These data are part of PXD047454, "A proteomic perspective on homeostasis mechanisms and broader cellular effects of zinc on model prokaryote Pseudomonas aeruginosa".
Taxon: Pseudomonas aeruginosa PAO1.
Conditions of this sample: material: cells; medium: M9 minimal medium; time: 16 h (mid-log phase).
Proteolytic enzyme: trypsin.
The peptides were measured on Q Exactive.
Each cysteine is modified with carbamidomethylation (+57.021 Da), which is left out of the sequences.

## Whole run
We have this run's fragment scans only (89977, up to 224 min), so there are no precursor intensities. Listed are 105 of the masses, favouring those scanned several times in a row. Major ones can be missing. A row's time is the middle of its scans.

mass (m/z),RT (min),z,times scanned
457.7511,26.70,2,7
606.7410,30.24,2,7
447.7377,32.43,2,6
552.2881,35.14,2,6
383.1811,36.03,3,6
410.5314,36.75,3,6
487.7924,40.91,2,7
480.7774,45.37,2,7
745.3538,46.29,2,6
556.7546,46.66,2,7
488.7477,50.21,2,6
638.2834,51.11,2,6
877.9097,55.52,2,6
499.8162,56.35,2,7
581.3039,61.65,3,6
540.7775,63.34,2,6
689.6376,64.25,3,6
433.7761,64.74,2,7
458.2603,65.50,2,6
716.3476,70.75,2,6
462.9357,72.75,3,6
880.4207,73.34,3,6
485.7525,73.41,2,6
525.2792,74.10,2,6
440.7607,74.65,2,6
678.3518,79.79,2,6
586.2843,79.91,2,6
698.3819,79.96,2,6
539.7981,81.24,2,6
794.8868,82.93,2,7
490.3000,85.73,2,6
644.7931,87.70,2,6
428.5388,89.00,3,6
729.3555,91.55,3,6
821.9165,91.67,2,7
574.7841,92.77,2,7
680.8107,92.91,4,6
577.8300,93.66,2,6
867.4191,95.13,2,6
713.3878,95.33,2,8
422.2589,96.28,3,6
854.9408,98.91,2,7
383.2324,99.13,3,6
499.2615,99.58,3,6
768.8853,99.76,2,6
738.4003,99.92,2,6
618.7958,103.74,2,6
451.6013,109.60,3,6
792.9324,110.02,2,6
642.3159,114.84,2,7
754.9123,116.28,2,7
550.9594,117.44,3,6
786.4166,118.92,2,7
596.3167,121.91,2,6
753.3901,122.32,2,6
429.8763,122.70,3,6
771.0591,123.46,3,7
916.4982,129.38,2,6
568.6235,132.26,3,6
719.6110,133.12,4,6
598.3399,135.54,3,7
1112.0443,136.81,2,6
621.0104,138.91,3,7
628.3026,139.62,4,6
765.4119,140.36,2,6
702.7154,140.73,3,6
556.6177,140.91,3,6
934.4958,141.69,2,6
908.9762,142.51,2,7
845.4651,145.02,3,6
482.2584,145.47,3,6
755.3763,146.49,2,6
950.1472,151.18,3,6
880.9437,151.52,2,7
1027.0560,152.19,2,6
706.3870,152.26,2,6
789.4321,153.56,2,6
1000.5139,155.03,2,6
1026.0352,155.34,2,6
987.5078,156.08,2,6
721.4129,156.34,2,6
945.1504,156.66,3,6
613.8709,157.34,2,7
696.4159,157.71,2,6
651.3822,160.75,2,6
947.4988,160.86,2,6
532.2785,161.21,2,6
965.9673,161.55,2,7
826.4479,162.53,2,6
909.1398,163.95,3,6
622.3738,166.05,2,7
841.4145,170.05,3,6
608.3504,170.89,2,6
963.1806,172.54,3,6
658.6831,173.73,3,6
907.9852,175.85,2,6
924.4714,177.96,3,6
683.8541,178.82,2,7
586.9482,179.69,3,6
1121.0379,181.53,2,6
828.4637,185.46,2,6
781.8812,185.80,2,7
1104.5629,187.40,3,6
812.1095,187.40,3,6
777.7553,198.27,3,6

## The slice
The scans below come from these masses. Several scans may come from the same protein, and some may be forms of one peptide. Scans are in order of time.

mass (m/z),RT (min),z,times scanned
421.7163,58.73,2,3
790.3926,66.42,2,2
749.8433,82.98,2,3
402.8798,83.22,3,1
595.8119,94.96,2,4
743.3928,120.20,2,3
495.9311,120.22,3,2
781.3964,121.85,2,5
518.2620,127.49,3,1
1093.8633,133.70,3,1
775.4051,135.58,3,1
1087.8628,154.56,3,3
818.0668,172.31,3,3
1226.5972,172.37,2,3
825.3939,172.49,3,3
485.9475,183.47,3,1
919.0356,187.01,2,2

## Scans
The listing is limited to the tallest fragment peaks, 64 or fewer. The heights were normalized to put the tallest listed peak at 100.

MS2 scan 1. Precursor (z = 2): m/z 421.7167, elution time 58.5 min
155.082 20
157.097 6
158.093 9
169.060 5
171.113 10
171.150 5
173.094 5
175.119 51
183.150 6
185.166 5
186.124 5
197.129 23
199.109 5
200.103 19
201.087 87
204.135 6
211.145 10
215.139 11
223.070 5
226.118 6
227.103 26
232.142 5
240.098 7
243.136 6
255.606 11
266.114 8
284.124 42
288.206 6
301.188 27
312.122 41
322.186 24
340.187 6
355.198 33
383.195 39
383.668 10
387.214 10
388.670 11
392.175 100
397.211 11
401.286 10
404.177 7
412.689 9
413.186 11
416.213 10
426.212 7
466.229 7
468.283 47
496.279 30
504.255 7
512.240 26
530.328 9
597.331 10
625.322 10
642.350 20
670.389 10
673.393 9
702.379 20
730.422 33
Peptide: LPEGVEQA
Certainty: probable
Source protein: Protein PilJ (pilJ, P42257)
Annotation:
a2: 183.150
y2-H2O: 200.103
y2-NH3: 201.087
b2: 211.145
b3: 340.187
b4: 397.211
a5: 468.283
b5: 496.279
a6: 597.331
b6: 625.322

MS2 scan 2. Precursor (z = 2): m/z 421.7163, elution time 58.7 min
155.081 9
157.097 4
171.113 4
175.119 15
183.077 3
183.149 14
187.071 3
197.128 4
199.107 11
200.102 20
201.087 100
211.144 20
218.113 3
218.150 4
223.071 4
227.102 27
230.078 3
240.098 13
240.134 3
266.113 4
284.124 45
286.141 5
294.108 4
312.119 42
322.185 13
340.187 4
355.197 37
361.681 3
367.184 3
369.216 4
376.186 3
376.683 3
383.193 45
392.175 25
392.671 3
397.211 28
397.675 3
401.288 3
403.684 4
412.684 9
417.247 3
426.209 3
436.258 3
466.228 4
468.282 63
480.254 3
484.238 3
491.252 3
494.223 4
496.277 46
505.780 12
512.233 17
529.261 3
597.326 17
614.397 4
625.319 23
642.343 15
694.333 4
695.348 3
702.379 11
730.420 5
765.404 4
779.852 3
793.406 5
The same precursor as scan 1 and at about the same time. Recurring here: scan 1's b2, b3, b4, b5 and b6.
Peptide: LPEGVEQA
Certainty: probable
Source protein: Protein PilJ (pilJ, P42257)
Annotation:
a2: 183.149
y2-H2O: 200.102
y2-NH3: 201.087
b2: 211.144
y2: 218.113
internal PEG-H2O: 266.113
internal PEG: 284.124
internal EGV: 286.141
b3: 340.187
a4: 369.216
internal PEGV: 383.193
b4: 397.211
a5: 468.282
b5: 496.277
internal PEGVE: 512.233
a6: 597.326
b6: 625.319

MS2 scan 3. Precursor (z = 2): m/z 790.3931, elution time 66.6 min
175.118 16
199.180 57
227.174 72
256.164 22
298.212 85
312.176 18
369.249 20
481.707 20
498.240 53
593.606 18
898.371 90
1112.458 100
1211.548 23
Peptide: ILAAVDVGNNDGEHR
Certainty: possible
Other contenders: IIAAVDVGNNDGEHR (possible)
The sequence fits with Ile and with Leu.
Source protein: UspA domain-containing protein (PA1789, Q9I2V3)
Annotation for the first candidate:
y1: 175.118
a2: 199.180
b2: 227.174
internal LAA: 256.164
b3: 298.212
y2: 312.176
b4: 369.249
y4: 498.240
y8: 898.371
y10: 1112.458
y11: 1211.548

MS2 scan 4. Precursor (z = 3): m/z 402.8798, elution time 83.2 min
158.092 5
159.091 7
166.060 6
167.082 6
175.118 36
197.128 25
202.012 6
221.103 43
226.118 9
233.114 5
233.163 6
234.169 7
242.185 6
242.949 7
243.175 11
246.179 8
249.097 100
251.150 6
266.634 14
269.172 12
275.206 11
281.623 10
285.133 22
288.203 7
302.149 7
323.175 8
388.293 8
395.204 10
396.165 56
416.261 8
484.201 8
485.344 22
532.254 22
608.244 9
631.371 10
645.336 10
Peptide: (-17.03)-QHFPDNPLKK
Certainty: confident
Source protein: UspA domain-containing protein (PA1789, Q9I2V3)
Annotation:
a2: 221.103
internal LK: 242.185
y4++: 243.175
b2: 249.097
y2: 275.206
internal HF: 285.133
y3: 388.293
b3: 396.165
y4: 485.344
b5: 608.244

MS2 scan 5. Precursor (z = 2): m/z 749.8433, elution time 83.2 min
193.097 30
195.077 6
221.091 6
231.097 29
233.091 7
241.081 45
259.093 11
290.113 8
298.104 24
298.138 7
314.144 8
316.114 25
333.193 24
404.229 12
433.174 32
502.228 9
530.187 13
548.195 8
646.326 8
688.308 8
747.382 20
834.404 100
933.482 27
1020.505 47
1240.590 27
Peptide: EEGYSVSTNQAWK
Certainty: confident
Source protein: UspA domain-containing protein (PA1789, Q9I2V3)
Annotation:
internal GY-CO: 193.097
internal GY: 221.091
a2: 231.097
b2-H2O: 241.081
b2: 259.093
b3-H2O: 298.104
internal NQA: 314.144
b3: 316.114
y2: 333.193
y3: 404.229
b5-H2O: 548.195
y5: 646.326
y6: 747.382
y7: 834.404
y8: 933.482
y9: 1020.505
y11: 1240.590

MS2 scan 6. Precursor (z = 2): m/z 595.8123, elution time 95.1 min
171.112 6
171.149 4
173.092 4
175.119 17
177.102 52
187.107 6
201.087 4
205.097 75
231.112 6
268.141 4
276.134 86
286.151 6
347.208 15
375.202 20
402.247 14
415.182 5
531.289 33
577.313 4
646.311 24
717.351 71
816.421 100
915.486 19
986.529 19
Peptide: GFAVVADEVQR
Certainty: confident
Source protein: Protein PilJ (pilJ, P42257)
Annotation:
internal AV: 171.112
y1: 175.119
a2: 177.102
b2: 205.097
b3: 276.134
y2-NH3: 286.151
a4: 347.208
b4: 375.202
y3: 402.247
internal VADE: 415.182
y4: 531.289
y5: 646.311
y6: 717.351
y7: 816.421
y8: 915.486
y9: 986.529

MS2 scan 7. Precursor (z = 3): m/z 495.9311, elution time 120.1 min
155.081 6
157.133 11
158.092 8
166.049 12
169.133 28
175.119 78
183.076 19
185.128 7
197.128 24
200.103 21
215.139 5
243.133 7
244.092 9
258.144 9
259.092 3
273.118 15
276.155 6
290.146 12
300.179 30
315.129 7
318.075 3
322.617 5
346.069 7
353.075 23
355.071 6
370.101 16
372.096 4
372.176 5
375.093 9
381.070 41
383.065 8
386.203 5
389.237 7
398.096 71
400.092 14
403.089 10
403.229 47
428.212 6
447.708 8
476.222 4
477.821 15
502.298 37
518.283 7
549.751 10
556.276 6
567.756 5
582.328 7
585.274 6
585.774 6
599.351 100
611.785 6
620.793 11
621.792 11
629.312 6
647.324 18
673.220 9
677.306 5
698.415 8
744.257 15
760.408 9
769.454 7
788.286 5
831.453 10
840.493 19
Peptide: LAQDAGVALEEIEK
Certainty: probable
Source protein: Protein PilJ (pilJ, P42257)
Annotation:
a2: 157.133
b2: 185.128
y2-H2O: 258.144
y2: 276.155
y3: 389.237
b4: 428.212
y4: 518.283
b6: 556.276
y5-H2O: 629.312
y5: 647.324
y6: 760.408
y7: 831.453

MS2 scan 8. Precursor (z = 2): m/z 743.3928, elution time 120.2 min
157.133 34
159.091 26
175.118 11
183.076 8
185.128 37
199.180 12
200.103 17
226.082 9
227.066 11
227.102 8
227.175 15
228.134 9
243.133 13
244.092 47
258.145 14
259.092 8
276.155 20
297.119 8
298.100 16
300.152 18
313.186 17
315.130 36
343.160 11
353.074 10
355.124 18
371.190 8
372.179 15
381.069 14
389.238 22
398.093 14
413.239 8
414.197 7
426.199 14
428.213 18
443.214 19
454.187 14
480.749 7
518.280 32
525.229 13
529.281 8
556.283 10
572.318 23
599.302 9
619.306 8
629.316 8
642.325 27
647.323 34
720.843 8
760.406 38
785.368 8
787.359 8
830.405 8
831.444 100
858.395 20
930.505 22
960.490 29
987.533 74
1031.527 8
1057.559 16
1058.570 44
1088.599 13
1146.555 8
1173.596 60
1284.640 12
The same neutral mass as scan 7, at another charge and at about the same time. Recurring here: scan 7's b2, b4, y2, y3, y4, y5, y6 and y7.
Peptide: LAQDAGVALEEIEK
Certainty: confident
Source protein: Protein PilJ (pilJ, P42257)
Annotation:
a2: 157.133
b2: 185.128
internal AQ: 200.103
internal AGV: 228.134
internal LE: 243.133
internal QD: 244.092
y2-H2O: 258.145
internal EE: 259.092
y2: 276.155
b3: 313.186
internal AQD: 315.130
internal DAGV: 343.160
internal LEE: 372.179
y3: 389.238
internal VALE: 413.239
b4: 428.213
internal ALEE: 443.214
y4: 518.280
y5-H2O: 629.316
y12-H2O++: 642.325
y5: 647.323
y6: 760.406
y7: 831.444
y8: 930.505
y9: 987.533
y10: 1058.570
y11: 1173.596
y12-NH3: 1284.640

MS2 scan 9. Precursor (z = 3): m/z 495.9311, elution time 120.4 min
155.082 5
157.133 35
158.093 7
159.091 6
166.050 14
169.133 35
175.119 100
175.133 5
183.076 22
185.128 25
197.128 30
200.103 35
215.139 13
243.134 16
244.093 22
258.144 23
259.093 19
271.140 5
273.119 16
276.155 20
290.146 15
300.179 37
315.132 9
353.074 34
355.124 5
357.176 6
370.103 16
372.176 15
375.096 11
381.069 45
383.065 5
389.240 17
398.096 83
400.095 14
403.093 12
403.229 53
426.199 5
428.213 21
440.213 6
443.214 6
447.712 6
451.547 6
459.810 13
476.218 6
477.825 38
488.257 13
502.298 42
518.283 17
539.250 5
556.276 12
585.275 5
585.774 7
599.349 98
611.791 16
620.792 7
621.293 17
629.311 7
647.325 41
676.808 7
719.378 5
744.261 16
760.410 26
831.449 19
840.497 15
The same precursor as scan 7 and at about the same time. The peaks in common include scan 7's b4, b6, y2, y3, y4, y5, y6 and y7.
Peptide: LAQDAGVALEEIEK
Certainty: confident
Source protein: Protein PilJ (pilJ, P42257)
Annotation:
a2: 157.133
b2: 185.128
internal DAG: 244.093
y2-H2O: 258.144
y2: 276.155
internal AQD: 315.132
internal LEE: 372.176
y3: 389.240
b4: 428.213
internal ALEE: 443.214
y4: 518.283
b6-NH3: 539.250
b6: 556.276
y5-H2O: 629.311
y5: 647.325
y6: 760.410
y7: 831.449

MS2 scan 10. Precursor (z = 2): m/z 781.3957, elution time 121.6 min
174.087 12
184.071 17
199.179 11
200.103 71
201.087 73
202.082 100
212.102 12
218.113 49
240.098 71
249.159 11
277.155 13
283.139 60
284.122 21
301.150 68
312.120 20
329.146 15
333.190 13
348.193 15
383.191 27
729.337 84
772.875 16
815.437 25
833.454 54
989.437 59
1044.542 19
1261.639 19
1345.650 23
Peptide: NSVSGFKLPEGVEQA
Certainty: probable
Source protein: Protein PilJ (pilJ, P42257)
Annotation:
a2: 174.087
b2-H2O: 184.071
y2-H2O: 200.103
y2-NH3: 201.087
b2: 202.082
y2: 218.113
b3-H2O: 283.139
b3-NH3: 284.122
b3: 301.150
y3-H2O: 329.146
internal GFK: 333.190
internal PEGV: 383.191
y7: 729.337
parent-NH3++: 772.875
b8-H2O: 815.437
b8: 833.454
y12: 1261.639

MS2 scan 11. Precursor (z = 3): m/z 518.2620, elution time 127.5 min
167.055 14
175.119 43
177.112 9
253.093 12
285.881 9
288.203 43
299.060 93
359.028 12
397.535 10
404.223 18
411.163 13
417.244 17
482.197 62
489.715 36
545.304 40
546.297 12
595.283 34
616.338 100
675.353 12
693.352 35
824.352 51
Peptide: DHSAALNDLAQELR
Certainty: confident
Source protein: UspA domain-containing protein (PA1789, Q9I2V3)
Annotation:
y1: 175.119
b2: 253.093
y2: 288.203
b4: 411.163
y3: 417.244
b5: 482.197
y4: 545.304
b6: 595.283
y5: 616.338
b8: 824.352

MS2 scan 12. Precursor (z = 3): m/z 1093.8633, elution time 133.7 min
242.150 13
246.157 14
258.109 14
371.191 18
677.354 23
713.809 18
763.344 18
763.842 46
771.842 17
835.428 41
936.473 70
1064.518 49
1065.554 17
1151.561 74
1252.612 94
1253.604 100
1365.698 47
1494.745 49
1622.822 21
Peptide: QQASSAGHISNTM(+15.99)NVIQEITSQTSAGTTATAR via the M+2 peak
Certainty: probable
Source protein: Protein PilJ (pilJ, P42257)
Annotation:
internal IQ: 242.150
y2: 246.157
internal QE: 258.109
internal IQE: 371.191
y7: 677.354
b14-NH3++: 713.809
b15-NH3++: 763.344
b15-NH3++ M+1: 763.842
b15++: 771.842
y9: 835.428
y10: 936.473
y11: 1064.518
y12: 1151.561
y13: 1252.612
y14: 1365.698
y15: 1494.745
y16: 1622.822

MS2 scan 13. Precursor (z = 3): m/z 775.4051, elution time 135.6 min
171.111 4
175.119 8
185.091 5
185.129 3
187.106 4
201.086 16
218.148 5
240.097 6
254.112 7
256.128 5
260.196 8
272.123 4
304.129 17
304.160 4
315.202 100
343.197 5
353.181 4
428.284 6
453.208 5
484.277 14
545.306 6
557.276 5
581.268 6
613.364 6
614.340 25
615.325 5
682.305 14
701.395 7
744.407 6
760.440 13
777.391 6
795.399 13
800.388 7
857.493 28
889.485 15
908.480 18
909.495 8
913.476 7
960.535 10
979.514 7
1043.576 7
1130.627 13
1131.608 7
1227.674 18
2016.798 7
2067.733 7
Peptide: DSLHQTIIAEQQAEGCGLIIK
Certainty: confident
Source protein: UspA domain-containing protein (PA1789, Q9I2V3)
Annotation:
y2: 260.196
internal QTI: 343.197
b4: 453.208
b5: 581.268
b6: 682.305
y7: 760.440
b7-H2O: 777.391
b7: 795.399
y8: 889.485
b8: 908.480
y9: 960.535
b9: 979.514
Likely co-fragmented peptide: ASYPSSVLMNAIPAK, charge 2, m/z 774.91; its peaks: y2 218.148, y3 315.202, y4 428.284, y6 613.364, y7 744.407, y8 857.493, y11 1130.627, y12 1227.674

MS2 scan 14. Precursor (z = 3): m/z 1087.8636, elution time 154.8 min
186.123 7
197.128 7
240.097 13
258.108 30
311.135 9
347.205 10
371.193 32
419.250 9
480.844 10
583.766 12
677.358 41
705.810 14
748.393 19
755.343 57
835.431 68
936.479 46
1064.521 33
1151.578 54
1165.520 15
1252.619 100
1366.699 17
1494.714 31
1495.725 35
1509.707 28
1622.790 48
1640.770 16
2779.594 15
Peptide: QQASSAGHISNTMNVIQEITSQTSAGTTATAR
Certainty: probable
Source protein: Protein PilJ (pilJ, P42257)
Annotation:
b2-NH3: 240.097
internal QE: 258.108
b3-NH3: 311.135
y3: 347.205
internal IQE: 371.193
y7: 677.358
b14-NH3++: 705.810
y8: 748.393
b15-NH3++: 755.343
y9: 835.431
y10: 936.479
y11: 1064.521
y12: 1151.578
b12-NH3: 1165.520
y13: 1252.619
y15: 1494.714
y15 M+1: 1495.725
y16: 1622.790

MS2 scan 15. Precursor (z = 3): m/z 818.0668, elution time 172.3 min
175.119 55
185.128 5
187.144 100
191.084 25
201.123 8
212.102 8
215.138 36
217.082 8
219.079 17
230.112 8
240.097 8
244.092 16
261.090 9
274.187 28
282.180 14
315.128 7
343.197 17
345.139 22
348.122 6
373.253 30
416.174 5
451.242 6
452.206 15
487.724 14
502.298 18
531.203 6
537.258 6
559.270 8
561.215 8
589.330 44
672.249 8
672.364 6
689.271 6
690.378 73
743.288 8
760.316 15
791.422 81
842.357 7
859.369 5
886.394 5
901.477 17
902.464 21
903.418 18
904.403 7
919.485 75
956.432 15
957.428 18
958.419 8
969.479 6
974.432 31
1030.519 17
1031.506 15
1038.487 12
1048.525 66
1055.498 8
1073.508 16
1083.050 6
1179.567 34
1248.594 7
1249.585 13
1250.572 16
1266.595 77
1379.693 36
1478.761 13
Peptide: TIQTDTNEAVISMEQTTSEVVR
Certainty: confident
Source protein: Protein PilJ (pilJ, P42257)
Annotation:
y1: 175.119
a2: 187.144
internal SM-CO: 191.084
internal IS: 201.123
internal QT-H2O: 212.102
b2: 215.138
internal TD: 217.082
internal SM: 219.079
internal QT: 230.112
internal NE: 244.092
internal ME: 261.090
y2: 274.187
internal NEA: 315.128
b3: 343.197
internal QTD: 345.139
internal SME: 348.122
y3: 373.253
internal TNEA: 416.174
y8-H2O++: 451.242
y4: 502.298
b5: 559.270
y5: 589.330
y6-H2O: 672.364
y6: 690.378
y7: 791.422
y8-H2O: 901.477
y8-NH3: 902.464
y8: 919.485
b9-H2O: 956.432
b9: 974.432
y9-H2O: 1030.519
y9-NH3: 1031.506
y9: 1048.525
y19++: 1055.498
b10: 1073.508
y10: 1179.567
y11-H2O: 1248.594
y11-NH3: 1249.585
y11: 1266.595
y12: 1379.693
y13: 1478.761

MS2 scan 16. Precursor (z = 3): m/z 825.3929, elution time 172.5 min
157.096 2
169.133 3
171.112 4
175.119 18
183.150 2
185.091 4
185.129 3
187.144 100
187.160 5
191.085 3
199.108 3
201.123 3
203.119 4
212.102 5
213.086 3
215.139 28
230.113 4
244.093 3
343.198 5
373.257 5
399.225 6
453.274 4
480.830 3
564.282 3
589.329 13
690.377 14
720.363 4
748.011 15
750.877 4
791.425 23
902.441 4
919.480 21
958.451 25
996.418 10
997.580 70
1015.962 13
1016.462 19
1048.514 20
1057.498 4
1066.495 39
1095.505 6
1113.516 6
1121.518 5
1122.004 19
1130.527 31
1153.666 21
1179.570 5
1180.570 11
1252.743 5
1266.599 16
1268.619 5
Compared with scan 15, this peptide measures about 21.98 Da heavier. Recurring here: that scan's y3, y5, y6, y7, y8, y9, y10 and y11. Moved by the same mass, divided by the ion's charge: that scan's b9 to 996.418, b10 to 1095.505, y19++ to 1066.495.
Peptide: TIQTDTNEAVISMEQTTSEVVR with a sodium ion in place of a proton (+21.982 Da) (unlocalised)
Certainty: probable
Source protein: Protein PilJ (pilJ, P42257)
Annotation:
internal AV: 171.112
y1: 175.119
a2: 187.144
internal IS: 201.123
internal QT-H2O: 212.102
b2: 215.139
internal QT: 230.113
b3: 343.198
y3: 373.257
y5: 589.329
y6: 690.377
y7: 791.425
y8-NH3: 902.441
y8: 919.480
y17++: 958.451
b9: 996.418
y18++: 1015.962
y18++ M+1: 1016.462
y9: 1048.514
y19-H2O++: 1057.498
y19++: 1066.495
b10: 1095.505
y20-H2O++: 1121.518
y20-NH3++: 1122.004
y20++: 1130.527
y10: 1179.570
y11: 1266.599

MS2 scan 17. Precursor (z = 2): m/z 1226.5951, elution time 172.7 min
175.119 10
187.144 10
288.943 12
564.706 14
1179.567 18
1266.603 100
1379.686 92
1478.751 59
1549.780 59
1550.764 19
The same neutral mass as scan 15, at another charge and at about the same time. The peaks in common include scan 15's y1, y10, y11, y12 and y13.
Peptide: TIQTDTNEAVISMEQTTSEVVR
Certainty: probable
Source protein: Protein PilJ (pilJ, P42257)
Annotation:
y1: 175.119
a2: 187.144
y10: 1179.567
y11: 1266.603
y12: 1379.686
y13: 1478.751
y14: 1549.780

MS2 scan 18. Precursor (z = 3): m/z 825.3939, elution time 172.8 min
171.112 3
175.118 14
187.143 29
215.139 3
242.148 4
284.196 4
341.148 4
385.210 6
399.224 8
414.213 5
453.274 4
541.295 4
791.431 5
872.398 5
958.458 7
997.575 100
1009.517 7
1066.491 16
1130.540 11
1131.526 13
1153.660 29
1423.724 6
Peptide: TIQTDTNEAVISMEQTTSEVVR with a sodium ion in place of a proton (+21.982 Da); the site is not settled
Certainty: possible
Source protein: Protein PilJ (pilJ, P42257), if the peptide is right
Annotation:
y1: 175.118
a2: 187.143
b2: 215.139
internal AVI: 284.196
y7: 791.431
y17++: 958.458
y19++: 1066.491
y20++: 1130.540

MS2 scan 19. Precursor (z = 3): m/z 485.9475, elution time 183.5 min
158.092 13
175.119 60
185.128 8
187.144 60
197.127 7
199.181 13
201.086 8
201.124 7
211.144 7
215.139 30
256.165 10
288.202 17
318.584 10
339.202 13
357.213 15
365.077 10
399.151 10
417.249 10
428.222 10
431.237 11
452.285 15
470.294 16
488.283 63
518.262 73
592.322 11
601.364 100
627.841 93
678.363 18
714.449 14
Peptide: TLAALIQNISNAAR
Certainty: probable
Source protein: Protein PilJ (pilJ, P42257)
Annotation:
y1-NH3: 158.092
y1: 175.119
internal LA: 185.128
a2: 187.144
b2-H2O: 197.127
internal IS: 201.124
b2: 215.139
internal LAA: 256.165
b4-H2O: 339.202
b4: 357.213
y8-H2O++: 428.222
y4: 431.237
b5-H2O: 452.285
b5: 470.294
y5: 518.262

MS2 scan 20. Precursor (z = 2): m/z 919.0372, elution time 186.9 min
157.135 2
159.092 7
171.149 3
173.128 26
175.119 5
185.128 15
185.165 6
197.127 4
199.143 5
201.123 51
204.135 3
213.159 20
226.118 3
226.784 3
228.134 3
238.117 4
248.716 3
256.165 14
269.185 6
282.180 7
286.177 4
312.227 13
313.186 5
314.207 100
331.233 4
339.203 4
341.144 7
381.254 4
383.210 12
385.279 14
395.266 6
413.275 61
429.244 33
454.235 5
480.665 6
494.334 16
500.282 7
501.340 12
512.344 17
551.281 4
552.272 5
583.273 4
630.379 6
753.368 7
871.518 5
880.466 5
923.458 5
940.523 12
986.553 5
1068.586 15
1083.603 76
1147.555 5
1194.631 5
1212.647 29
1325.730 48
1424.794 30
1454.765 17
Peptide: SILVVIEPDQLEGLALK
Certainty: confident
Source protein: UspA domain-containing protein (PA1789, Q9I2V3)
Annotation:
internal LA-CO: 157.135
internal VV-CO: 171.149
a2: 173.128
internal LA: 185.128
internal LV-CO: 185.165
internal VV: 199.143
b2: 201.123
internal LV: 213.159
internal LVV: 312.227
b3: 314.207
y3: 331.233
internal PDQ: 341.144
a4: 385.279
b4-H2O: 395.266
b4: 413.275
b5-H2O: 494.334
y5: 501.340
b5: 512.344
internal PDQLE: 583.273
y6: 630.379
y8: 871.518
y9: 986.553
y10: 1083.603
y11-H2O: 1194.631
y11: 1212.647
y12: 1325.730
y13: 1424.794

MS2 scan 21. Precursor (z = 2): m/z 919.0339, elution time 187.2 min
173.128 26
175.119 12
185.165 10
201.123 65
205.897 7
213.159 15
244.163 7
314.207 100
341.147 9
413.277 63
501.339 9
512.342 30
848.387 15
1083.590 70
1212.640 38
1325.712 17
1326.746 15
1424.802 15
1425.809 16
The same precursor as scan 20 and at about the same time. Shared peaks include that scan's b3, b4, b5, y5, y10, y11, y12 and y13.
Peptide: SILVVIEPDQLEGLALK
Certainty: probable
Source protein: UspA domain-containing protein (PA1789, Q9I2V3)
Annotation:
a2: 173.128
internal LV-CO: 185.165
b2: 201.123
internal LV: 213.159
b3: 314.207
internal PDQ: 341.147
b4: 413.277
y5: 501.339
b5: 512.342
y10: 1083.590
y11: 1212.640
y12: 1325.712
y13: 1424.802
y13 M+1: 1425.809

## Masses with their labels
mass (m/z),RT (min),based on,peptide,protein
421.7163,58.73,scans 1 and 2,LPEGVEQA,pilJ
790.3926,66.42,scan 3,ILAAVDVGNNDGEHR (I or L uncertain),UspA domain-containing protein (Q9I2V3)
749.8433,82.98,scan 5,EEGYSVSTNQAWK,UspA domain-containing protein (Q9I2V3)
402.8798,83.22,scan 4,(-17.03)-QHFPDNPLKK,UspA domain-containing protein (Q9I2V3)
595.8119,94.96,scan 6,GFAVVADEVQR,pilJ
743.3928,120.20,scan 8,LAQDAGVALEEIEK,pilJ
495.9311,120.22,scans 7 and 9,LAQDAGVALEEIEK,pilJ
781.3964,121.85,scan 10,NSVSGFKLPEGVEQA,pilJ
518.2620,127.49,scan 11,DHSAALNDLAQELR,UspA domain-containing protein (Q9I2V3)
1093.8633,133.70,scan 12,QQASSAGHISNTM(+15.99)NVIQEITSQTSAGTTATAR via the M+2 peak,pilJ
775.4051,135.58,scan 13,DSLHQTIIAEQQAEGCGLIIK,UspA domain-containing protein (Q9I2V3)
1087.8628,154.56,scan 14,QQASSAGHISNTMNVIQEITSQTSAGTTATAR,pilJ
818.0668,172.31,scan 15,TIQTDTNEAVISMEQTTSEVVR,pilJ
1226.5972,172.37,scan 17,TIQTDTNEAVISMEQTTSEVVR,pilJ
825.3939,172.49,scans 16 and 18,"TIQTDTNEAVISMEQTTSEVVR and a sodium ion in place of a proton (+21.982 Da), position not fixed by the fragments",pilJ
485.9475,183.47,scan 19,TLAALIQNISNAAR,pilJ
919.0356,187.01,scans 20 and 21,SILVVIEPDQLEGLALK,UspA domain-containing protein (Q9I2V3)

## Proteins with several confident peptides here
- Scans 1, 2, 6, 7, 8, 9, 10, 12, 14, 15, 16, 17 and 19: 7 peptides of Protein PilJ (pilJ, P42257). These scans cover residues 539-549, 567-588, 592-605, 609-654 and 668-682 of its 682 residues. Scan 18 may belong here too.
- Scans 3, 4, 5, 11, 13, 20 and 21: 6 peptides of UspA domain-containing protein (PA1789, Q9I2V3). These scans cover residues 6-22, 45-102 and 134-148 of its 287 residues.